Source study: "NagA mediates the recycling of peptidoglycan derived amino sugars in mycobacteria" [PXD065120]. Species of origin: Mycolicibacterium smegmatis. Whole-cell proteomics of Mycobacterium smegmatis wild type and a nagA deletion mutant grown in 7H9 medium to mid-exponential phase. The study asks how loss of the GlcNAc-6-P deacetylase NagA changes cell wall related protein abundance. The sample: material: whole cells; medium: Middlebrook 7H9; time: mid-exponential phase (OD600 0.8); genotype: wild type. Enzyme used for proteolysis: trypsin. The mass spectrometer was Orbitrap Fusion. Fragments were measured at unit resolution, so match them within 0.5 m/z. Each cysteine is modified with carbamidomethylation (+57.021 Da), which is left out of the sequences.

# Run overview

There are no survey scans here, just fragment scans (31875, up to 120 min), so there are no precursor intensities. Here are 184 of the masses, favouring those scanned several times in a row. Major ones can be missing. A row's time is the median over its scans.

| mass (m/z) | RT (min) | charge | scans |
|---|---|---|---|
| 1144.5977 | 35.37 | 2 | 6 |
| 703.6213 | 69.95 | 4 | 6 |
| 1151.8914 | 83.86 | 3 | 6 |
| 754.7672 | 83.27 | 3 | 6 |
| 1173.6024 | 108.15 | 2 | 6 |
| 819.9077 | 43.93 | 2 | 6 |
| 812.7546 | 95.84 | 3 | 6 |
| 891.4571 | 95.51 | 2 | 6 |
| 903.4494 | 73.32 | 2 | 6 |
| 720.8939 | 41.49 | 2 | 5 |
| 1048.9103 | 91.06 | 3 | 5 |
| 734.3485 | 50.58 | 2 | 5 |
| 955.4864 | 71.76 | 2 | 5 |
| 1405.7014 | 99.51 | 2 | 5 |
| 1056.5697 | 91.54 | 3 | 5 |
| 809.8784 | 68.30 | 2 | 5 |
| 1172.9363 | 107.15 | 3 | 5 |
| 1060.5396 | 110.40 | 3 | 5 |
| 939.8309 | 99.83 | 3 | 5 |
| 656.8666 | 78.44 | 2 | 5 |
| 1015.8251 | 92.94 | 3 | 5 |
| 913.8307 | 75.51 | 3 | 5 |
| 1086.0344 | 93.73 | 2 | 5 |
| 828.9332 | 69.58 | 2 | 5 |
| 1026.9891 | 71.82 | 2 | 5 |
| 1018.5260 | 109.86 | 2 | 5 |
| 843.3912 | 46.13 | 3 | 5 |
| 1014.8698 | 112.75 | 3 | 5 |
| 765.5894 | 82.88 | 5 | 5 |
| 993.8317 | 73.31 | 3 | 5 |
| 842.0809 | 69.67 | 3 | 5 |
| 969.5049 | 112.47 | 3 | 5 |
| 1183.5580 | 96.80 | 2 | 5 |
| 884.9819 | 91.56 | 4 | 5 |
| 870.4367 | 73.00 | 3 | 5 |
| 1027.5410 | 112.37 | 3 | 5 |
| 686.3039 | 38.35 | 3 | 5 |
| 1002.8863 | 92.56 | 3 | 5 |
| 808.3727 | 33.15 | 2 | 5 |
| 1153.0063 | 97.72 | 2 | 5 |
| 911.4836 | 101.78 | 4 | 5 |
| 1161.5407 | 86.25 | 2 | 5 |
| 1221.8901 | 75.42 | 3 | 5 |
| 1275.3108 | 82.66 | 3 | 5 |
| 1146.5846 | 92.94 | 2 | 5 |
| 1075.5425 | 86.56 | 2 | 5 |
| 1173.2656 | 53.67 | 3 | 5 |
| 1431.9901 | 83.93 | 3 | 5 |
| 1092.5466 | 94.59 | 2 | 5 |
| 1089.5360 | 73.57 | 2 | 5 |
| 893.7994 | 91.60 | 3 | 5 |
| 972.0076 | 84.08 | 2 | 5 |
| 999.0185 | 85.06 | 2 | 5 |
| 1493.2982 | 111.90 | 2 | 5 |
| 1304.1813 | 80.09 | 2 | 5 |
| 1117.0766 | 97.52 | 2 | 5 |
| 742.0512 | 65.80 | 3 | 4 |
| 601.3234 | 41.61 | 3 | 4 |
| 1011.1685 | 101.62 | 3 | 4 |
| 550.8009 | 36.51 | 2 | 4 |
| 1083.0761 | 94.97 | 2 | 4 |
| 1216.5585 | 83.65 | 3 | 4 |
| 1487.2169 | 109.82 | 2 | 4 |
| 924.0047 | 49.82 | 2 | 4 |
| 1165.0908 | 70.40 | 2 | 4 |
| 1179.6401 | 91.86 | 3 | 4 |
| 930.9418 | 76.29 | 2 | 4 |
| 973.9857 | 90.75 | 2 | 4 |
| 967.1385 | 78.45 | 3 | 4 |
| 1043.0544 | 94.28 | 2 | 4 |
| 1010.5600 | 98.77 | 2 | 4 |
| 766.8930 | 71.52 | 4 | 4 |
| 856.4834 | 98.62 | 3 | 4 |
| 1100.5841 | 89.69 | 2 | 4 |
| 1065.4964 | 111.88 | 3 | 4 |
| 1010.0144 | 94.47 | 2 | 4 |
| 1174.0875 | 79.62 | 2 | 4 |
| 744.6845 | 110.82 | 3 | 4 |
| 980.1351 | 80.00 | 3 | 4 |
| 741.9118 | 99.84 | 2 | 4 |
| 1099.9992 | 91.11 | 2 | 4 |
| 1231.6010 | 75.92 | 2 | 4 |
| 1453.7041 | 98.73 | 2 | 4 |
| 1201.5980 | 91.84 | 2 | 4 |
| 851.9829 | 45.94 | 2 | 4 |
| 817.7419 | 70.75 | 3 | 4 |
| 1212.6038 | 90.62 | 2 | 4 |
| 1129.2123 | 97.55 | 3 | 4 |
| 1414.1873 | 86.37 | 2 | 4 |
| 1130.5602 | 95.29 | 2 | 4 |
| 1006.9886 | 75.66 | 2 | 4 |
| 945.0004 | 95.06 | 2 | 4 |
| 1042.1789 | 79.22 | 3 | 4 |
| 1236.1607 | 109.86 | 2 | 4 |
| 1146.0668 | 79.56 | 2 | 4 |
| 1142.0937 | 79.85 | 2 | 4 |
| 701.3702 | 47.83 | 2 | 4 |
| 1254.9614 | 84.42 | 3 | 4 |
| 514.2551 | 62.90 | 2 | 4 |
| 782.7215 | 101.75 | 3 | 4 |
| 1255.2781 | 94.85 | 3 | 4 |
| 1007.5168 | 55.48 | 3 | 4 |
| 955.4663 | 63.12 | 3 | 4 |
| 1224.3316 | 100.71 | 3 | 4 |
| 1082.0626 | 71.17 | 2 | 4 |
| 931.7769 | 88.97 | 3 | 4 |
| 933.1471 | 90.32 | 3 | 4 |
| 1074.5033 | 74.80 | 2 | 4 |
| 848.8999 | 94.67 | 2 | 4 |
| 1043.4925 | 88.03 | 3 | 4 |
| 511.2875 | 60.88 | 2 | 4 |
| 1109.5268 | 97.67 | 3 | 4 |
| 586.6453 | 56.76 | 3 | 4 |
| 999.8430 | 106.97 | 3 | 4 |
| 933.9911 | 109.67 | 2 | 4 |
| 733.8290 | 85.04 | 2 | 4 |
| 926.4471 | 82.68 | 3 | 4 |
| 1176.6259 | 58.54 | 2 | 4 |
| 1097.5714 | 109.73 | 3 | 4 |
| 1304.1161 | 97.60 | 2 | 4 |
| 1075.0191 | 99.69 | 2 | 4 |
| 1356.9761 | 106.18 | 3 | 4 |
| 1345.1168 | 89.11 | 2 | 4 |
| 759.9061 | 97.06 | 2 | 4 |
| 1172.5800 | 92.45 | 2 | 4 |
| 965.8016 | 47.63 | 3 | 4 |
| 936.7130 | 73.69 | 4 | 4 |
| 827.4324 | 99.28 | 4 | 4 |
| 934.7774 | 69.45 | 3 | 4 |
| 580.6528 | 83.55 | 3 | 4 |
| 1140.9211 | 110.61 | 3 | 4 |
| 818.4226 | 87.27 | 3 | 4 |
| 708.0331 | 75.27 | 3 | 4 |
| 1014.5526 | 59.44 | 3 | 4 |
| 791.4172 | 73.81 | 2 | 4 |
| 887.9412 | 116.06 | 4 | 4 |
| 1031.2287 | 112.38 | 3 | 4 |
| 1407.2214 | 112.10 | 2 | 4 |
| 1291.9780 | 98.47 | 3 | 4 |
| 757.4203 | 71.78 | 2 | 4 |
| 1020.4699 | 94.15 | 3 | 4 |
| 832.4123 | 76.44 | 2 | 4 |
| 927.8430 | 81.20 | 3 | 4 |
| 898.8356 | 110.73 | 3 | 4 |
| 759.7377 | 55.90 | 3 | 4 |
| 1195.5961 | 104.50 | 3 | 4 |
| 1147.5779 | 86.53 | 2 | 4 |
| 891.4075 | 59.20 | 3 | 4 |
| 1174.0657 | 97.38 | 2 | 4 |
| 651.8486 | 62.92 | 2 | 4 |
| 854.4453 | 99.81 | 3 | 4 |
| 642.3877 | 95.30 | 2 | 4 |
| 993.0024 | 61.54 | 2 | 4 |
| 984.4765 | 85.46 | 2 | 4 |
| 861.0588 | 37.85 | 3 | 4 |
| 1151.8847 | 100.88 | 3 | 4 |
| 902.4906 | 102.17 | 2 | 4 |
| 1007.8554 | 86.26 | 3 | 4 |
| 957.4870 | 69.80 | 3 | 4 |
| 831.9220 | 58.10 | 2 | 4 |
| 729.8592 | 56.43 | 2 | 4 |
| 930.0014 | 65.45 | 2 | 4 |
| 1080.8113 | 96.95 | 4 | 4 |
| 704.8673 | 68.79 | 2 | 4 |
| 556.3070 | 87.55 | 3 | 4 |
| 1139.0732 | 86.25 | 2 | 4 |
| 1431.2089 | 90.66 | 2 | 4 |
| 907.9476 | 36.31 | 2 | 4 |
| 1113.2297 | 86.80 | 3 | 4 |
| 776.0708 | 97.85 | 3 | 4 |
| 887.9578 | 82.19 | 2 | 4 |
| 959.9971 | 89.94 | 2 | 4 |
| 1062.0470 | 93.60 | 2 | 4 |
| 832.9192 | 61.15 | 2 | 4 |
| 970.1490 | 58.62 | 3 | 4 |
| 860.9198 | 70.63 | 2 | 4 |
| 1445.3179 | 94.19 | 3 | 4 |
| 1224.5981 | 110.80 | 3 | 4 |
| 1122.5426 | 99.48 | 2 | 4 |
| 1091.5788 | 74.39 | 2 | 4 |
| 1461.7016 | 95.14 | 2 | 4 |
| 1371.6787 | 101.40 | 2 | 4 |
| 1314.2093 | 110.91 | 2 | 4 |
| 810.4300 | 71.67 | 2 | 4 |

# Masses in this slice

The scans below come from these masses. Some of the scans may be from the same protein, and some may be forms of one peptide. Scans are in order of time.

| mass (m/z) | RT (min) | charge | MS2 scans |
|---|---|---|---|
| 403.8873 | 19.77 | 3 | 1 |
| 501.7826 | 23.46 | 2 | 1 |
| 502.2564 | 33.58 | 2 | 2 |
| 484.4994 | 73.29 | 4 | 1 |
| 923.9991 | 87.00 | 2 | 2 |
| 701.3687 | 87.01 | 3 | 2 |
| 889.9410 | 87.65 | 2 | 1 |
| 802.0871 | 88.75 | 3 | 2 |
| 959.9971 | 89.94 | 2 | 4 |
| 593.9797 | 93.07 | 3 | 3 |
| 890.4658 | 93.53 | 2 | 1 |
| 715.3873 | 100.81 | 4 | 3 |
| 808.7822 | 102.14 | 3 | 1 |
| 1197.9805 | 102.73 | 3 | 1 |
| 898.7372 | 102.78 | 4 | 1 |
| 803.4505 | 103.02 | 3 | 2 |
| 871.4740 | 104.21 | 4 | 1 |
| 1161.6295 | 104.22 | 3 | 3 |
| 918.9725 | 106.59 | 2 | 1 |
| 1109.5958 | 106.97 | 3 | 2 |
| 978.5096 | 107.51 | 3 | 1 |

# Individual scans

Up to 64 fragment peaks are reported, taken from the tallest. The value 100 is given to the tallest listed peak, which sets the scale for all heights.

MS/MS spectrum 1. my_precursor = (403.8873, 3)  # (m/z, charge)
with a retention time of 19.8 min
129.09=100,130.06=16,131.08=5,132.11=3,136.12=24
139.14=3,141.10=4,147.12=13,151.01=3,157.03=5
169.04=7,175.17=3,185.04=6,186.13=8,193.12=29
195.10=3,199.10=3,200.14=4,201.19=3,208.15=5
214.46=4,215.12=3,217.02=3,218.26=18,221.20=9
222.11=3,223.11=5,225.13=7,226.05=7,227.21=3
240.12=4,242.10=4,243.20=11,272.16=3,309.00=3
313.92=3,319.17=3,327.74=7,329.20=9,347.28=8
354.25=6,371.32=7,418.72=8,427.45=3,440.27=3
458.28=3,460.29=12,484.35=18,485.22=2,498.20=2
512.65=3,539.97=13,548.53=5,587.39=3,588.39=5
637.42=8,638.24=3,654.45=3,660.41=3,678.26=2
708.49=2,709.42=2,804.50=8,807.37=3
Peak labels:
129.09 → y1-H2O
136.12 → imm(Y)
218.26 → y2
484.35 → y8++
147.12 → y1
460.29 → y4
243.20 → b3
329.20 → y3-H2O
347.28 → y3
804.50 → y7
186.13 → b2
588.39 → y5
200.14 → y2-H2O
Leading candidate: GKGYSEKIEAK
Assignment confidence: 99%
Alternatives: none

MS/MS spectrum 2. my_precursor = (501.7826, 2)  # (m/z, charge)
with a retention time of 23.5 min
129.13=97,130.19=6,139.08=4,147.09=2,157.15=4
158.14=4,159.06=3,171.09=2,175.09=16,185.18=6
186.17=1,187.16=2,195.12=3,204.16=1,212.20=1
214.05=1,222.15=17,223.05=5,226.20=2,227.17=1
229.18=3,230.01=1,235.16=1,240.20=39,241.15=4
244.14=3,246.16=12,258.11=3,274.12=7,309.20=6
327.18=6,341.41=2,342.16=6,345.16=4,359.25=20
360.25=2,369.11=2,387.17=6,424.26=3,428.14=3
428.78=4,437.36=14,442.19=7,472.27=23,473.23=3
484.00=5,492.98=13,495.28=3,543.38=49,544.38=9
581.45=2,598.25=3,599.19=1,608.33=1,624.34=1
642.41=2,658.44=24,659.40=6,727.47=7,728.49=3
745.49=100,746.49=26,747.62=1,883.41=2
Peak labels:
745.49 → y7
543.38 → y5
240.20 → b2-H2O
746.49 → y7 isotope
658.44 → y6
472.27 → y4
359.25 → y3
175.09 → y1
437.36 → y8++
492.98 → prec-H2O++
246.16 → y2
544.38 → y5 isotope
442.19 → b4-H2O
727.47 → y7-H2O
342.16 → y3-NH3
659.40 → y6 isotope
327.18 → b3-H2O
345.16 → b3
157.15 → y1-H2O
258.11 → b2
473.23 → y4 isotope
229.18 → y2-NH3
360.25 → y3 isotope
Leading candidate: EKSDALLAR
Assignment confidence: 99%
Alternatives: none

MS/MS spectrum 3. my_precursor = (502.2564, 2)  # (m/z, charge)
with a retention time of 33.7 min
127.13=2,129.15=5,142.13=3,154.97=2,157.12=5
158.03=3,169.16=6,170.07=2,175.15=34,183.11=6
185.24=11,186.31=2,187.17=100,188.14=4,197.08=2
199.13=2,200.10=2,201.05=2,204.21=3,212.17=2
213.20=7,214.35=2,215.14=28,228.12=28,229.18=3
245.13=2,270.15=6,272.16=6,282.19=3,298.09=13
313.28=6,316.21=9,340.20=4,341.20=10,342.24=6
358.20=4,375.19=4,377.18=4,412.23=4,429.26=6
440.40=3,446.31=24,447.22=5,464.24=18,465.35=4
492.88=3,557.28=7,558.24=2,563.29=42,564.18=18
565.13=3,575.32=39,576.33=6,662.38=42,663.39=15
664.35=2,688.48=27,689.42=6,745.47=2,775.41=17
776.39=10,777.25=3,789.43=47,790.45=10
Peak labels:
187.17 → a2
789.43 → y7
575.32 → y5
175.15 → y1
215.14 → b2
688.48 → y6
446.31 → y4
298.09 → b3-H2O
790.45 → y7 isotope
316.21 → b3
557.28 → y5-H2O
689.42 → y6 isotope
576.33 → y5 isotope
157.12 → y1-H2O
447.22 → y4 isotope
375.19 → y3
358.20 → y3-NH3
197.08 → b2-H2O
Leading candidate: DVTLEAAER
Assignment confidence: 99%
Alternatives: none

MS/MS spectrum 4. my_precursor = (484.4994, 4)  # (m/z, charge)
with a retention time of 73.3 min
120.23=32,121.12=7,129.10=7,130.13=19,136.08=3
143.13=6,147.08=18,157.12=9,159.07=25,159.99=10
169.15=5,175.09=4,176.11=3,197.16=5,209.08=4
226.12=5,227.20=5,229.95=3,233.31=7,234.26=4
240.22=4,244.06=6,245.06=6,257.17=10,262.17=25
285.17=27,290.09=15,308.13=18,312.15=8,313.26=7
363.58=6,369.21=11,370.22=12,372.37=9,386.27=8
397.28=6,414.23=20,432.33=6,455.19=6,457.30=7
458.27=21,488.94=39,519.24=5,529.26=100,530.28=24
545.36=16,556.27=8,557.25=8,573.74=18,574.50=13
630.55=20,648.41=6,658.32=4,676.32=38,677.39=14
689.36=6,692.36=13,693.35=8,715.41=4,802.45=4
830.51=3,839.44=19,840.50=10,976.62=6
Peak labels:
529.26 → b4
488.94 → y8++
676.32 → b5
120.23 → imm(F)
285.17 → b2
262.17 → y2
530.28 → b4 isotope
458.27 → y4
630.55 → y11++
414.23 → b3
839.44 → y7
130.13 → y1-NH3
573.74 → y10++
147.08 → y1
545.36 → y5 or y9++
677.39 → b5 isotope
692.36 → y6
257.17 → a2
840.50 → y7 isotope
386.27 → a3
693.35 → y6 isotope
397.28 → b3-NH3
244.06 → y2-H2O
143.13 → b2++
976.62 → y8
658.32 → b5-H2O
Leading candidate: RQEDFIGIHFFSPVDK
Assignment confidence: 99%
Alternatives: none

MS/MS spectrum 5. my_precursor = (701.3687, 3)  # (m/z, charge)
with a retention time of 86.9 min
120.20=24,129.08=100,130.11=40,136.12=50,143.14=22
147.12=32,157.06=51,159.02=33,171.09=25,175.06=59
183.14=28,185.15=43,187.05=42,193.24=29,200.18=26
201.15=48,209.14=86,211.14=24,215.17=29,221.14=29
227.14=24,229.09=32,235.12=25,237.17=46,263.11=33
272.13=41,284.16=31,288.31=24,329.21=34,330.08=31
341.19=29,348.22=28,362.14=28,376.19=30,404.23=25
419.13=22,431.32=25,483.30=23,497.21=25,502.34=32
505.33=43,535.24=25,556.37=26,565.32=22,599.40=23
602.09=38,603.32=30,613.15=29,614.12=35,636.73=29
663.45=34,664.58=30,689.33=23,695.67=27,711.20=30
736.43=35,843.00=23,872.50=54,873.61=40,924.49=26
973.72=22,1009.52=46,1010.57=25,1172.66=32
Peak labels:
129.08 → a2 or y1-H2O
157.06 → b2
272.13 → b3
736.43 → y12++
147.12 → y1
1172.66 → y9
284.16 → y2
636.73 → y10++
695.67 → prec-H2O+++
120.20 → imm(F)
973.72 → y16++
419.13 → b4
Leading candidate: GVDFVIEAVFENQELKHK
Assignment confidence: 99%
Alternatives: none

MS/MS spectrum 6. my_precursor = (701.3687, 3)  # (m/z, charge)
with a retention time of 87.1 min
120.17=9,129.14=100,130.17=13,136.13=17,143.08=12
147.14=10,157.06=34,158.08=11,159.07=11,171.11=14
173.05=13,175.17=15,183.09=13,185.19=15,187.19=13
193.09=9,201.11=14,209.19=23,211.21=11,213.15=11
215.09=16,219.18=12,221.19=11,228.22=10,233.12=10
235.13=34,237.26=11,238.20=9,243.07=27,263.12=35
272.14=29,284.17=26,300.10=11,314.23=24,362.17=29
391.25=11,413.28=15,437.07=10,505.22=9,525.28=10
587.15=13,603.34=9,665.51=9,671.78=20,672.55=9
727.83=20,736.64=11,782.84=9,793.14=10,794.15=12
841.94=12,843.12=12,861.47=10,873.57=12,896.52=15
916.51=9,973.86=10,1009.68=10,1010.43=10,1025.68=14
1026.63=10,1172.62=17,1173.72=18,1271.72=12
The same precursor as scan 5 and at about the same time. Shared peaks include that scan's b2, b3, y1, y2, y9, y12++ and y16++.
Peak labels:
129.14 → a2 or y1-H2O
263.12 → y4++
157.06 → b2
272.14 → b3
284.17 → y2
671.78 → y11++
1172.62 → y9
896.52 → y7
1025.68 → y8
587.15 → y9++
1271.72 → y10
736.64 → y12++
391.25 → a4
147.14 → y1
973.86 → y16++
1026.63 → y8 isotope
525.28 → y4
793.14 → y13++
603.34 → a6
120.17 → imm(F)
Leading candidate: GVDFVIEAVFENQELKHK
Assignment confidence: 99%
Alternatives: none

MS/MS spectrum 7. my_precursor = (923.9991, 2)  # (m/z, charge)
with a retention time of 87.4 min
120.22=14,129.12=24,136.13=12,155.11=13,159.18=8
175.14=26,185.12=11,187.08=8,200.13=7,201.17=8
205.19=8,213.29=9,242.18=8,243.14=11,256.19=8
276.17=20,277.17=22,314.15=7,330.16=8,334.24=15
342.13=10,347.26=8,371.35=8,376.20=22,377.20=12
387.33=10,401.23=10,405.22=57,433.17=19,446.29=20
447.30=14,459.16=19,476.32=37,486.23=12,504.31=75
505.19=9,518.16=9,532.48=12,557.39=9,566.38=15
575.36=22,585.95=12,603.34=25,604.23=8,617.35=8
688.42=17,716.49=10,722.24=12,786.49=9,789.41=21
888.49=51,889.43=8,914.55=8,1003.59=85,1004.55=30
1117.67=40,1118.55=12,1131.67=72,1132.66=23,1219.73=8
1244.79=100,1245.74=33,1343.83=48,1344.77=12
Against scan 3, this peptide measures about 843.49 Da heavier. Shared peaks include scan 3's y1, y4, y5, y6 and y7.
Peak labels:
1244.79 → y11
1003.59 → y9
504.31 → b5
1131.67 → y10
405.22 → b4
888.49 → y8
1343.83 → y12
476.32 → a5
1245.74 → y11 isotope
1004.55 → y9 isotope
175.14 → y1
603.34 → b6
129.12 → b2
1132.66 → y10 isotope
575.36 → y5
789.41 → y7
446.29 → y4
276.17 → b3
688.42 → y6
566.38 → y10++
120.22 → imm(F)
1344.77 → y12 isotope
486.23 → b5-H2O
722.24 → y13++
716.49 → b7
505.19 → b5 isotope
786.49 → y14++
557.39 → y5-H2O or y10-H2O++
889.43 → y8 isotope
604.23 → b6 isotope
Leading candidate: AGFEVVLKDVTLEAAER
Assignment confidence: 99%
Alternatives: none

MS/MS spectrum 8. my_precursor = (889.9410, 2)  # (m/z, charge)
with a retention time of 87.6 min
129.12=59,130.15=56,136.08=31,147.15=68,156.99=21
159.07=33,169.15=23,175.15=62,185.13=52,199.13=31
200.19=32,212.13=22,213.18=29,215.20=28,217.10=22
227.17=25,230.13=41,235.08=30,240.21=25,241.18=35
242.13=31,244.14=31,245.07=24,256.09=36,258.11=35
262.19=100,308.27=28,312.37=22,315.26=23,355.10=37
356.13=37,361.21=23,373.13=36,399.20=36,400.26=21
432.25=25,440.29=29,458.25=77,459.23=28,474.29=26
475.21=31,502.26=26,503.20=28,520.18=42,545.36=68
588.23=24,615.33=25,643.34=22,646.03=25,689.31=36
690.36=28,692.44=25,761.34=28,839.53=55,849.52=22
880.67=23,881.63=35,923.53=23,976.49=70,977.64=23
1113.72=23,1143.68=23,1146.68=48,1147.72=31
Compared with scan 4, this peptide measures about 156.10 Da lighter. Shared peaks include scan 4's y1, y2, y4, y6, y7 and y8. Shifted by that mass: scan 4's b3 to 258.11 (b2 here), b4 to 373.13 (b3 here), b5 to 520.18 (b4 here).
Peak labels:
262.19 → y2
458.25 → y4
976.49 → y8
147.15 → y1
545.36 → y5
129.12 → y1-H2O
839.53 → y7
1146.68 → y10
520.18 → b4
230.13 → a2
355.10 → b3-H2O
356.13 → b3-NH3
373.13 → b3
258.11 → b2
1147.72 → y10 isotope
440.29 → y4-H2O
690.36 → b6
761.34 → y13++
459.23 → y4 isotope
503.20 → b4-NH3
502.26 → b4-H2O
692.44 → y6
240.21 → b2-H2O
615.33 → b5-H2O
977.64 → y8 isotope
923.53 → b8-NH3
361.21 → y3
Leading candidate: QEDFIGIHFFSPVDK
Assignment confidence: 99%
Alternatives: none

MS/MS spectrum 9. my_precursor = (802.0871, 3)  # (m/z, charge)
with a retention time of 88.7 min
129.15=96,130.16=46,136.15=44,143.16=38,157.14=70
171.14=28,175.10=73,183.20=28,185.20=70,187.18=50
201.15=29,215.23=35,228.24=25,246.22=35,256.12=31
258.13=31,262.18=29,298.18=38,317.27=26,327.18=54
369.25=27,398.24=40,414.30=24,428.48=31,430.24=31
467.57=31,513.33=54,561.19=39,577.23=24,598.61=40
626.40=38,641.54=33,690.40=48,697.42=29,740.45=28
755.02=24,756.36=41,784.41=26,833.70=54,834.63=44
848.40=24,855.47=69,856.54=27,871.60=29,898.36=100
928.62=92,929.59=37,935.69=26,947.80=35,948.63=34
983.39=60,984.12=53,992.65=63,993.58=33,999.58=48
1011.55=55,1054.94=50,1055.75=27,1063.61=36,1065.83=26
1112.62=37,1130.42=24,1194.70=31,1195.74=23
Peak labels:
898.36 → y16++
175.10 → y1
185.20 → b2
157.14 → a2 or y1-H2O
983.39 → y18++
833.70 → y15++
298.18 → b3
947.80 → y17++
262.18 → y2
369.25 → b4
Leading candidate: AILAAAVEGAQVDFDTATRIESR
Assignment confidence: 99%
Alternatives: none

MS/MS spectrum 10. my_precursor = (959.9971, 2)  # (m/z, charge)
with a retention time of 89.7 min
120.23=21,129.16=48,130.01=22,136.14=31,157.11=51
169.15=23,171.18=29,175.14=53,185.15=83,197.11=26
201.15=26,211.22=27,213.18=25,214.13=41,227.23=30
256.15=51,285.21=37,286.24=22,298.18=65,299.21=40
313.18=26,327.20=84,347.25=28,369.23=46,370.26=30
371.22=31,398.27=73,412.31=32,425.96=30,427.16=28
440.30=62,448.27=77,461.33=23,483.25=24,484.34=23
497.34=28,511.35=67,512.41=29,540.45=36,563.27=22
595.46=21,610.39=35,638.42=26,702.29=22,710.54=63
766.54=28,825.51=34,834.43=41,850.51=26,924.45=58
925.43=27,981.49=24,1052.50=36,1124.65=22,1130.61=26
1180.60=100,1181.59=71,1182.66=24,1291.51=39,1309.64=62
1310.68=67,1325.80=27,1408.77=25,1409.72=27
Compared with scan 9, the neutral mass is about 485.26 Da lighter. The peaks in common include scan 9's b2, b3, b4 and y1.
Peak labels:
1180.60 → y11
185.15 → b2
448.27 → y4
1181.59 → y11 isotope
511.35 → b6
298.18 → b3
710.54 → y6
440.30 → b5
1309.64 → y12
924.45 → y8
175.14 → y1
157.11 → a2
369.23 → b4
1052.50 → y9
610.39 → b7
825.51 → y7
412.31 → a5
512.41 → b6 isotope
347.25 → y3
925.43 → y8 isotope
1408.77 → y13
483.25 → a6
563.27 → y5
120.23 → imm(F)
Leading candidate: AILAAAVEGAQVDFDTATR
Assignment confidence: 99%
Alternatives: none

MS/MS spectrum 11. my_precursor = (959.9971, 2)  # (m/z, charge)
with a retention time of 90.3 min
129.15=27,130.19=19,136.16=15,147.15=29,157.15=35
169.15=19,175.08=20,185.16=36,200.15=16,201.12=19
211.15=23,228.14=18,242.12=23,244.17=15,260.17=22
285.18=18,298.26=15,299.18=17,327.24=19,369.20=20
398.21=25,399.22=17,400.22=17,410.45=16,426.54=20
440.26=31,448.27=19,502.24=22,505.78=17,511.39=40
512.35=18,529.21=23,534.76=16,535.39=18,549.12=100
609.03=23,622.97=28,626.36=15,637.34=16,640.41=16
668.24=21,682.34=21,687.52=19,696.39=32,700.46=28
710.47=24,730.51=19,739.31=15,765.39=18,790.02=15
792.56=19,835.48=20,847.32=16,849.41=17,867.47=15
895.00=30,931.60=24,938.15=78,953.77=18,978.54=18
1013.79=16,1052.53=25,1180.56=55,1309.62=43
Same precursor as scan 10. The peaks in common include that scan's b5, b6, y1, y4, y6, y9, y11 and y12.
Peak labels:
1180.56 → y11
1309.62 → y12
511.39 → b6
185.16 → b2
157.15 → a2 or y1-H2O
440.26 → b5
1052.53 → y9
710.47 → y6
369.20 → b4
175.08 → y1
448.27 → y4
512.35 → b6 isotope
978.54 → b11-NH3
849.41 → b10-H2O
739.31 → b8
298.26 → b3
867.47 → b10
Leading candidate: AILAAAVEGAQVDFDTATR
Assignment confidence: 99%
Alternatives: none

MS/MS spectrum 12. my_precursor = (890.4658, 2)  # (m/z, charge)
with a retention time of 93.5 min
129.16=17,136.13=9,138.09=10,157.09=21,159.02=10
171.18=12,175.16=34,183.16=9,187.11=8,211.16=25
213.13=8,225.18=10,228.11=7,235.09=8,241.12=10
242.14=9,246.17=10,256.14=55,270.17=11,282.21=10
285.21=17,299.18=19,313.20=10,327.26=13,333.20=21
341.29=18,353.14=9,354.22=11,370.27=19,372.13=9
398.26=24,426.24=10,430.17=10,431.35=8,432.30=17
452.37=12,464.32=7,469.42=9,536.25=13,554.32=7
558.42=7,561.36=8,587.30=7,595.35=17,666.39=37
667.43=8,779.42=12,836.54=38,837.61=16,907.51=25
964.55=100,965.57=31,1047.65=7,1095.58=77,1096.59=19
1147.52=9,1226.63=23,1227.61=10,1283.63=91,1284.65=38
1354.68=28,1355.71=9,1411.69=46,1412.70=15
Peak labels:
964.55 → y10
1283.63 → y13
1095.58 → y11
256.14 → b3
1411.69 → y15
1284.65 → y13 isotope
836.54 → y8
666.39 → y6
175.16 → y1
965.57 → y10 isotope
1354.68 → y14
907.51 → y9
398.26 → a5
1226.63 → y12
333.20 → y3
157.09 → b2
341.29 → a4
129.16 → a2
432.30 → y4
595.35 → y5
837.61 → y8 isotope
1412.70 → y15 isotope
536.25 → b7-H2O
779.42 → y7
1227.61 → y12 isotope
246.17 → y2
426.24 → b5
469.42 → a6
1355.71 → y14 isotope
136.13 → imm(Y)
554.32 → b7
Leading candidate: VGVLGAGMMGAGIAYVSAR
Assignment confidence: 99%
Alternatives: none

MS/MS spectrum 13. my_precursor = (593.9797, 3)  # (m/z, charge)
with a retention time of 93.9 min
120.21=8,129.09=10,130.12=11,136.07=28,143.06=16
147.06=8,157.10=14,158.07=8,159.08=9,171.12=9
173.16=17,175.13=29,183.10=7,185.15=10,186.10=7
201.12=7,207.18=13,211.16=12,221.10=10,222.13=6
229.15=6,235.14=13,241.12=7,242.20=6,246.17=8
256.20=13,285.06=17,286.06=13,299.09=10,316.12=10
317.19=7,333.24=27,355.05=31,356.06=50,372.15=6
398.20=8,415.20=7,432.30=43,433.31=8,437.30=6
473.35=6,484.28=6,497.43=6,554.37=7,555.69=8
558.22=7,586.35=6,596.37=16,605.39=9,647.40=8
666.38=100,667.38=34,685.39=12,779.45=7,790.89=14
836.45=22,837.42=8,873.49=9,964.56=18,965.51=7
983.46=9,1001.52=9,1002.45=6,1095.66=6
Same neutral mass as scan 12, at another charge and at about the same time. Recurring here: that scan's y2, y3, y4, y6, y7, y8, y10 and y11.
Peak labels:
666.38 → y6
432.30 → y4
667.38 → y6 isotope
175.13 → y1
136.07 → imm(Y)
333.24 → y3
836.45 → y8
964.56 → y10
157.10 → b2
256.20 → b3
685.39 → b8
129.09 → a2
316.12 → y3-NH3
185.15 → b4++
983.46 → b12-H2O
873.49 → b10
1001.52 → b12
246.17 → y2
837.42 → y8 isotope
433.31 → y4 isotope
965.51 → y10 isotope
415.20 → y4-NH3
779.45 → y7
554.37 → b7
1095.66 → y11
229.15 → y2-NH3
1002.45 → b12 isotope
437.30 → b10++
497.43 → b6
Leading candidate: VGVLGAGMMGAGIAYVSAR
Assignment confidence: 99%
Alternatives: none

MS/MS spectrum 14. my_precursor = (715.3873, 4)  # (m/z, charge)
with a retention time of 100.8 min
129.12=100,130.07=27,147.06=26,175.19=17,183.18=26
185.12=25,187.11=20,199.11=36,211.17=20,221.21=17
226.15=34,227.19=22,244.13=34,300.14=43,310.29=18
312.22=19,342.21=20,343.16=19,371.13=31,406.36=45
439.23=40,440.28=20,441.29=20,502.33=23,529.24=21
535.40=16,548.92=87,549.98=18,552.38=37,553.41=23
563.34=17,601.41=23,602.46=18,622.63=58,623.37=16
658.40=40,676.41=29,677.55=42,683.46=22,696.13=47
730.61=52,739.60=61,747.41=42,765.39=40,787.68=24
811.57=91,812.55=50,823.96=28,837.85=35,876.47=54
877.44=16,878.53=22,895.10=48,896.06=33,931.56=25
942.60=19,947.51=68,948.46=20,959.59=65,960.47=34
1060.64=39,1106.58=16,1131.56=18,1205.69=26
Relative to scan 4, the neutral mass is about 923.55 Da heavier. Recurring here: that scan's b4, b5 and y1.
Peak labels:
129.12 → a1 or y1-H2O
811.57 → y7
548.92 → b9++
959.59 → b8
739.60 → b12++
622.63 → b10++
812.55 → y7 isotope
895.10 → b15++
696.13 → b11++
406.36 → y7++
837.85 → b14++
960.47 → b8 isotope
676.41 → b5
147.06 → y1
931.56 → a8
601.41 → y5
502.33 → y4
529.24 → b4
187.11 → y3++
942.60 → y8
Leading candidate: RQEDFIGIHFFSPVDKMPLVEIIK
Assignment confidence: 99%
Alternatives: none

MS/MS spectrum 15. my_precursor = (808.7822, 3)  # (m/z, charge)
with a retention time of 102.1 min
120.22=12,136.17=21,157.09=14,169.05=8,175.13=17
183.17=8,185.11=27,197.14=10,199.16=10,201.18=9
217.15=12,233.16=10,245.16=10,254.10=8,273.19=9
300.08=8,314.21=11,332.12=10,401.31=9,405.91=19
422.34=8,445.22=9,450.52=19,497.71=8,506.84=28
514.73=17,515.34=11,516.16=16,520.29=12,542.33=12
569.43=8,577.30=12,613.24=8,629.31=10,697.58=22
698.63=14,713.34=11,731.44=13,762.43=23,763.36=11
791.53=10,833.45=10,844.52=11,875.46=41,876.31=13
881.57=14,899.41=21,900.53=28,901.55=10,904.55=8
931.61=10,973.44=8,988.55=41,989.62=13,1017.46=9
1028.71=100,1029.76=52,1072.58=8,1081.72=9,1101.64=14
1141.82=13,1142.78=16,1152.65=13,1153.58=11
Peak labels:
1028.71 → y9
1029.76 → y9 isotope
697.58 → y6
899.41 → b10
1152.65 → b13-H2O
731.44 → b8
1141.82 → y10
120.22 → imm(F)
217.15 → a2
542.33 → b12++
844.52 → y7
713.34 → b8-H2O
1153.58 → b13-H2O isotope
931.61 → y8
245.16 → b2
Leading candidate: M[Oxidation]PGGTPSSPALASILPSFPALLRK
Assignment confidence: 90%
Alternatives: none

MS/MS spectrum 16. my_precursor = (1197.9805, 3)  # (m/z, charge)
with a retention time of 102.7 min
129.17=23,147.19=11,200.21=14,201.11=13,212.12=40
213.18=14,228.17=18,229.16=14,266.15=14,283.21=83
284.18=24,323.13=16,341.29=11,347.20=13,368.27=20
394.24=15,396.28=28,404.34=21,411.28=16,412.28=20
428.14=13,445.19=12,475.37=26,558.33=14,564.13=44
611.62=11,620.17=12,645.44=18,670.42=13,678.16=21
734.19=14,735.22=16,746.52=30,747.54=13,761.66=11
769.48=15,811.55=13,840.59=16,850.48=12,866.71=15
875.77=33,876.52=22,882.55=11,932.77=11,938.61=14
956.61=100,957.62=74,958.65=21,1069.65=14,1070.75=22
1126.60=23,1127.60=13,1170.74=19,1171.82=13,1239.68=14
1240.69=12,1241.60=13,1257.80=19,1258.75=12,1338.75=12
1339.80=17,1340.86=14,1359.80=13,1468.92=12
Peak labels:
956.61 → y10
564.13 → b9++
875.77 → b15++
746.52 → y8
475.37 → y5
129.17 → y1-H2O
1126.60 → b9
404.34 → y4
1257.80 → y13
1170.74 → y12
228.17 → y2-H2O
645.44 → y7
769.48 → b6
1069.65 → y11
1239.68 → b10
266.15 → b2
938.61 → y10-H2O
347.20 → b3-H2O
747.54 → y8 isotope
1171.82 → y12 isotope
1240.69 → b10 isotope
1258.75 → y13 isotope
1338.75 → b11
147.19 → y1
882.55 → b7
Leading candidate: HKVFQEIEDIVEPNAILGSNTSTLPITGLATGVK
Assignment confidence: 99%
Alternatives: none

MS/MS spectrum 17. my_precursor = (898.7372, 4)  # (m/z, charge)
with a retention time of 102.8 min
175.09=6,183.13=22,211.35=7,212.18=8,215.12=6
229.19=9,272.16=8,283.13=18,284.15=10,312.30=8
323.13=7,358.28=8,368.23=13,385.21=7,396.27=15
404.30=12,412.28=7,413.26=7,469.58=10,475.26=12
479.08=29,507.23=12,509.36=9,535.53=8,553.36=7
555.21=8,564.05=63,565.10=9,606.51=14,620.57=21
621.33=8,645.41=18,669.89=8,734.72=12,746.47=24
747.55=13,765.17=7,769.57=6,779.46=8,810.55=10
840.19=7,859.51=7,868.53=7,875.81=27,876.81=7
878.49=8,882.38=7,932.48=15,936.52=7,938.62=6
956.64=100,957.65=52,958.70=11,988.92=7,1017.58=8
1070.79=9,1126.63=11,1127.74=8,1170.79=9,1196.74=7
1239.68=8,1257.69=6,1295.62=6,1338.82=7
The same neutral mass as scan 16, at another charge and at about the same time. Shared peaks include scan 16's b15++, y4, y5, y7, y8, y10, y12 and y13.
Peak labels:
956.64 → y10
564.05 → b9++
479.08 → y10++
875.81 → b15++
746.47 → y8
183.13 → b3++
620.57 → b10++
645.41 → y7
932.48 → b16++
747.55 → y8 isotope
404.30 → y4
475.26 → y5
734.72 → b12++
1126.63 → b9
229.19 → y2-NH3
1170.79 → y12
669.89 → b11++
1239.68 → b10
535.53 → y11++
840.19 → b14++
1338.82 → b11
385.21 → b6++
882.38 → b7
859.51 → y9
938.62 → y10-H2O
1257.69 → y13
769.57 → b6
Leading candidate: HKVFQEIEDIVEPNAILGSNTSTLPITGLATGVK
Assignment confidence: 99%
Alternatives: none

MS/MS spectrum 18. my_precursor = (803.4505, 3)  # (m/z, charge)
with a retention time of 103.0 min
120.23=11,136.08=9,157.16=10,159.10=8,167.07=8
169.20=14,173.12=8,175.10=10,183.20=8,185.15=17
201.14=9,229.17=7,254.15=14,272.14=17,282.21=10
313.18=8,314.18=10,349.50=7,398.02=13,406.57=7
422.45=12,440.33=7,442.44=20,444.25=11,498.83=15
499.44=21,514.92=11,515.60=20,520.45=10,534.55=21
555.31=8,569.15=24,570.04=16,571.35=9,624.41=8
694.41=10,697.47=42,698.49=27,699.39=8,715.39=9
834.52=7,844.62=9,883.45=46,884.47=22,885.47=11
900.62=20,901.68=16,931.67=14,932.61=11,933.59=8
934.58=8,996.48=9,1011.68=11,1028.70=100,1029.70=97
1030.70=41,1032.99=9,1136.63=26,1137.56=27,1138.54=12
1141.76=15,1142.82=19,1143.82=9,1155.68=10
Relative to scan 15, the neutral mass is about 16.00 Da lighter. The peaks in common include that scan's y6, y7, y9 and y10. Shifted by that mass, divided by the ion's charge: scan 15's b2 to 229.17, b8 to 715.39, b10 to 883.45, b12++ to 534.55.
Peak labels:
1028.70 → y9
883.45 → b10
697.47 → y6
884.47 → b10 isotope
534.55 → b12++
1141.76 → y10
931.67 → y8 or b20-H2O++
120.23 → imm(F)
1011.68 → y9-NH3
514.92 → y9++
444.25 → b5
844.62 → y7
201.14 → a2
715.39 → b8
571.35 → y10++
996.48 → b11
229.17 → b2
349.50 → y6++
Leading candidate: MPGGTPSSPALASILPSFPALLRK
Assignment confidence: 90%
Alternatives: none

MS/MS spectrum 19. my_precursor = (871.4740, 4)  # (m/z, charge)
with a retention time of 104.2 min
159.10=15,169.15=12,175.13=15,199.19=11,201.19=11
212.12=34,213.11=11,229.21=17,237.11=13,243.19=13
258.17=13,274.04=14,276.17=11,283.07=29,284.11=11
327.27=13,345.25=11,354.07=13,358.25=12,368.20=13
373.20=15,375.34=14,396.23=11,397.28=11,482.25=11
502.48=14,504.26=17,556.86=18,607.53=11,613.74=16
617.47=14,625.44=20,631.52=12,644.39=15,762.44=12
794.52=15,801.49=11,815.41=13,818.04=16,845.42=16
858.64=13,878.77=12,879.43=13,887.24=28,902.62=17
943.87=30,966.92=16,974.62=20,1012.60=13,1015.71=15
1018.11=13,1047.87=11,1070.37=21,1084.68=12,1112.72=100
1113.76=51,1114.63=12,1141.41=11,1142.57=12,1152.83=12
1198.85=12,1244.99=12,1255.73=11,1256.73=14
Peak labels:
1112.72 → y11
1113.76 → y11 isotope
943.87 → y19++
887.24 → y18++
974.62 → b8
229.21 → b2-H2O
902.62 → y9
504.26 → b4
175.13 → y1
1015.71 → y10
375.34 → b3
617.47 → b5
858.64 → y17++
358.25 → b3-NH3
631.52 → y6
801.49 → y8
1141.41 → y23++
Leading candidate: VFQEIEDIVEPNAILGSNTSTLPITGLATGVKR
Assignment confidence: 99%
Alternatives: none

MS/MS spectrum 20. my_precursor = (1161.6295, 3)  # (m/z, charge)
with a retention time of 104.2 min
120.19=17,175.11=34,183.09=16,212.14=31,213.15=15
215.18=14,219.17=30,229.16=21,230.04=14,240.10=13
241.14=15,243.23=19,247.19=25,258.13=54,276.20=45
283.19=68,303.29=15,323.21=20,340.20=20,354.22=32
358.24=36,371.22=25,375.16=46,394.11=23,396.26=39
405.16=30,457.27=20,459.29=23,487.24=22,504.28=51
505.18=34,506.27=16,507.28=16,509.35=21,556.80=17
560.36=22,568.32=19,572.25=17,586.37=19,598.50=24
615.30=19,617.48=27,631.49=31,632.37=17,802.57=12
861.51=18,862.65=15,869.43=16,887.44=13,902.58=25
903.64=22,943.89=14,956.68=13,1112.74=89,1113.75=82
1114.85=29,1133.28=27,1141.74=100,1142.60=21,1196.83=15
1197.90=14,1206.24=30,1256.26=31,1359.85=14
The same neutral mass as scan 19, in a different charge state and at about the same time. The peaks in common include scan 19's b4, b5, y1, y6, y9, y11, y18++ and y19++.
Peak labels:
1112.74 → y11
504.28 → b4
375.16 → b3
358.24 → b3-NH3
175.11 → y1
631.49 → y6
219.17 → a2
617.48 → b5
902.58 → y9
247.19 → b2
459.29 → y4
560.36 → y5
487.24 → b4-NH3
229.16 → b2-H2O
861.51 → b7
120.19 → imm(F)
1196.83 → y24-H2O++
303.29 → y2
943.89 → y19++
887.44 → y18++
Leading candidate: VFQEIEDIVEPNAILGSNTSTLPITGLATGVKR
Assignment confidence: 90%
Alternatives: none

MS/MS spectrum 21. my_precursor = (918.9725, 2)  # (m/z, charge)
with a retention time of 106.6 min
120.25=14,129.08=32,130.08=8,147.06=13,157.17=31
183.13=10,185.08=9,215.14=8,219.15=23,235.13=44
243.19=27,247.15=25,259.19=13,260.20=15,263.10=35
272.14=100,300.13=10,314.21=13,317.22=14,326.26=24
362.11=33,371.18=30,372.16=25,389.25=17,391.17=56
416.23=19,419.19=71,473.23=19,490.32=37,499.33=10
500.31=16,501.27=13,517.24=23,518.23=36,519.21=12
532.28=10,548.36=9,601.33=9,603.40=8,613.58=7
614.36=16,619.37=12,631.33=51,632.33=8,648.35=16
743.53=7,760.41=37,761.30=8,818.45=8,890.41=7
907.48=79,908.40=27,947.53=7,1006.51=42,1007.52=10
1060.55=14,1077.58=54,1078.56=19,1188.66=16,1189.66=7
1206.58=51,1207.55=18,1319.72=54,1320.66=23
Against scan 5, this peptide measures about 265.15 Da lighter. Recurring here: that scan's b2, b3, b4 and y1. Shifted by that mass: scan 5's y9 to 907.48 (y7 here).
Peak labels:
272.14 → b3
907.48 → y7
419.19 → b4
391.17 → a4
1319.72 → y11
1077.58 → y9
631.33 → y5 or b6
1206.58 → y10
1006.51 → y8
760.41 → y6 or b7
490.32 → a5
518.23 → b5
129.08 → a2
157.17 → b2
371.18 → y3-H2O
908.40 → y7 isotope
243.19 → y2-NH3
517.24 → y4
1078.56 → y9 isotope
1207.55 → y10 isotope
389.25 → y3
1188.66 → b11-H2O or y10-H2O
614.36 → y5-NH3 or b6-NH3
500.31 → b5-H2O or y4-NH3
260.20 → y2
1060.55 → y9-NH3
147.06 → y1
519.21 → b5 isotope
499.33 → y4-H2O
1007.52 → y8 isotope
603.40 → a6
Leading candidate: GVDFVIEAVFENQELK
Assignment confidence: 99%
Alternatives: none

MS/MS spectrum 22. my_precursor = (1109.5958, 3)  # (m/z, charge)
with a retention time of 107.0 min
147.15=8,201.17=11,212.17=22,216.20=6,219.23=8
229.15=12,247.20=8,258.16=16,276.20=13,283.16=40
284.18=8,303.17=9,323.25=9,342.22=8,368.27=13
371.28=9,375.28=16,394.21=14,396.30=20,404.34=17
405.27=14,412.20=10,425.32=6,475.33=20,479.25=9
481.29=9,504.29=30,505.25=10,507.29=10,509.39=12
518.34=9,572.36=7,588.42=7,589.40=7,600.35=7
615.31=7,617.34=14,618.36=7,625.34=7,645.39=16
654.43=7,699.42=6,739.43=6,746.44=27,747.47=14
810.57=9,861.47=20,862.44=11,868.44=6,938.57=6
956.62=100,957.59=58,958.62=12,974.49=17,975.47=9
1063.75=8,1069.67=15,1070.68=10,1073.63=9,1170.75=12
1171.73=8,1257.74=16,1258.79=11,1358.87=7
Relative to scan 20, the neutral mass is about 156.10 Da lighter. Shared peaks include that scan's b2, b3, b4, b5 and b7. Moved by the same mass: that scan's y2 to 147.15 (y1 here), y4 to 303.17 (y3 here), y5 to 404.34 (y4 here), y6 to 475.33 (y5 here), y11 to 956.62 (y10 here).
Peak labels:
956.62 → y10
504.29 → b4
746.44 → y8 or b6
861.47 → b7
475.33 → y5
974.49 → b8
404.34 → y4
375.28 → b3
645.39 → y7
1257.74 → y13
1069.67 → y11
617.34 → b5
1170.75 → y12
229.15 → b2-H2O or y2-NH3
1258.79 → y13 isotope
862.44 → b7 isotope
505.25 → b4 isotope
1070.68 → y11 isotope
1073.63 → b9
975.47 → b8 isotope
323.25 → y7++
303.17 → y3
1171.73 → y12 isotope
219.23 → a2
247.20 → b2
147.15 → y1
589.40 → a5
600.35 → b5-NH3
618.36 → b5 isotope
588.42 → y6
1358.87 → y14
938.57 → y10-H2O
Leading candidate: VFQEIEDIVEPNAILGSNTSTLPITGLATGVK
Assignment confidence: 99%
Alternatives: none

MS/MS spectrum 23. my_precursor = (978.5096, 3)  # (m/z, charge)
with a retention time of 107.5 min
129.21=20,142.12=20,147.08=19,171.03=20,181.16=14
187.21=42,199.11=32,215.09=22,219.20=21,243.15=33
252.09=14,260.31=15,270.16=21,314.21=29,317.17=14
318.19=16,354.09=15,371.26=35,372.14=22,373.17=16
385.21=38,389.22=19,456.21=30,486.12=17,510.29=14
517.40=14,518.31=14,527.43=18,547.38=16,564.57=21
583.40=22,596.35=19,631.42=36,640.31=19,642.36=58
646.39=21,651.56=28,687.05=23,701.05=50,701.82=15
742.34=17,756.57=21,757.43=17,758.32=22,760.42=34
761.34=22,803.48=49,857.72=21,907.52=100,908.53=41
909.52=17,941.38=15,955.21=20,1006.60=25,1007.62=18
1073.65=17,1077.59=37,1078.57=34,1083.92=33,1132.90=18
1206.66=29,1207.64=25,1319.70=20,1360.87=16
Against scan 21, this peptide measures about 1096.58 Da heavier. Shared peaks include scan 21's y2, y3, y4, y7, y8, y9, y10 and y11.
Peak labels:
907.52 → y7
642.36 → a7
187.21 → a2
908.53 → y7 isotope
1077.59 → y9
631.42 → y5
371.26 → y3-H2O or b8++
760.42 → y6
1206.66 → y10
1207.64 → y10 isotope
1006.60 → y8
215.09 → b2
758.32 → b15++
761.34 → y6 isotope
129.21 → y1-H2O
1319.70 → y11
147.08 → y1
389.22 → y3
1132.90 → y20++
1007.62 → y8 isotope
742.34 → y6-H2O
260.31 → y2
517.40 → y4
Leading candidate: ITPTADAADLKGVDFVIEAVFENQELK
Assignment confidence: 99%
Alternatives: none

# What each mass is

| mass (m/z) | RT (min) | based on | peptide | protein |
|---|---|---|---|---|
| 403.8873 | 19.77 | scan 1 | GKGYSEKIEAK | 3-hydroxyacyl-CoA dehydrogenase (A0R465) |
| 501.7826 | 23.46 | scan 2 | EKSDALLAR | 3-hydroxyacyl-CoA dehydrogenase (A0R465) |
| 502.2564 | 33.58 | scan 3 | DVTLEAAER | 3-hydroxyacyl-CoA dehydrogenase (A0R465) |
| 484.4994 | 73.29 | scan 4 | RQEDFIGIHFFSPVDK | 3-hydroxyacyl-CoA dehydrogenase (A0R465) |
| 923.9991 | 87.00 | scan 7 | AGFEVVLKDVTLEAAER | 3-hydroxyacyl-CoA dehydrogenase (A0R465) |
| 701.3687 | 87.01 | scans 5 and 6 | GVDFVIEAVFENQELKHK | 3-hydroxyacyl-CoA dehydrogenase (A0R465) |
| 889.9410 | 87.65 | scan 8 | QEDFIGIHFFSPVDK | 3-hydroxyacyl-CoA dehydrogenase (A0R465) |
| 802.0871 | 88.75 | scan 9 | AILAAAVEGAQVDFDTATRIESR | 3-hydroxyacyl-CoA dehydrogenase (A0R465) |
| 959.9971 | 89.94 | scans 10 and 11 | AILAAAVEGAQVDFDTATR | 3-hydroxyacyl-CoA dehydrogenase (A0R465) |
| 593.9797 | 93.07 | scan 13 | VGVLGAGMMGAGIAYVSAR | 3-hydroxyacyl-CoA dehydrogenase (A0R465) |
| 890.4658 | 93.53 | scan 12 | VGVLGAGMMGAGIAYVSAR | 3-hydroxyacyl-CoA dehydrogenase (A0R465) |
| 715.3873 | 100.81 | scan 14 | RQEDFIGIHFFSPVDKMPLVEIIK | 3-hydroxyacyl-CoA dehydrogenase (A0R465) |
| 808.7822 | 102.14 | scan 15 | M[Oxidation]PGGTPSSPALASILPSFPALLRK | 3-hydroxyacyl-CoA dehydrogenase (A0R465) |
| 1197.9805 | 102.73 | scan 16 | HKVFQEIEDIVEPNAILGSNTSTLPITGLATGVK | 3-hydroxyacyl-CoA dehydrogenase (A0R465) |
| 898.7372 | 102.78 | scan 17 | HKVFQEIEDIVEPNAILGSNTSTLPITGLATGVK | 3-hydroxyacyl-CoA dehydrogenase (A0R465) |
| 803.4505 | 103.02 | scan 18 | MPGGTPSSPALASILPSFPALLRK | 3-hydroxyacyl-CoA dehydrogenase (A0R465) |
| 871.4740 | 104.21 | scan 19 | VFQEIEDIVEPNAILGSNTSTLPITGLATGVKR | 3-hydroxyacyl-CoA dehydrogenase (A0R465) |
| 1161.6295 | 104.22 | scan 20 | VFQEIEDIVEPNAILGSNTSTLPITGLATGVKR | 3-hydroxyacyl-CoA dehydrogenase (A0R465) |
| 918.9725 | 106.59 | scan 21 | GVDFVIEAVFENQELK | 3-hydroxyacyl-CoA dehydrogenase (A0R465) |
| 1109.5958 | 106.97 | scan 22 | VFQEIEDIVEPNAILGSNTSTLPITGLATGVK | 3-hydroxyacyl-CoA dehydrogenase (A0R465) |
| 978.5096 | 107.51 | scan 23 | ITPTADAADLKGVDFVIEAVFENQELK | 3-hydroxyacyl-CoA dehydrogenase (A0R465) |

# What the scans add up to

- Scans 1, 2, 3, 4, 5, 6, 7, 8, 9, 10, 11, 12, 13, 14, 15, 16, 17, 18, 19, 20, 21, 22 and 23: 17 peptides of 3-hydroxyacyl-CoA dehydrogenase (MSMEG_5720, A0R465). These scans cover residues 228-251, 263-285, 328-374 and 384-477 of its 720 residues.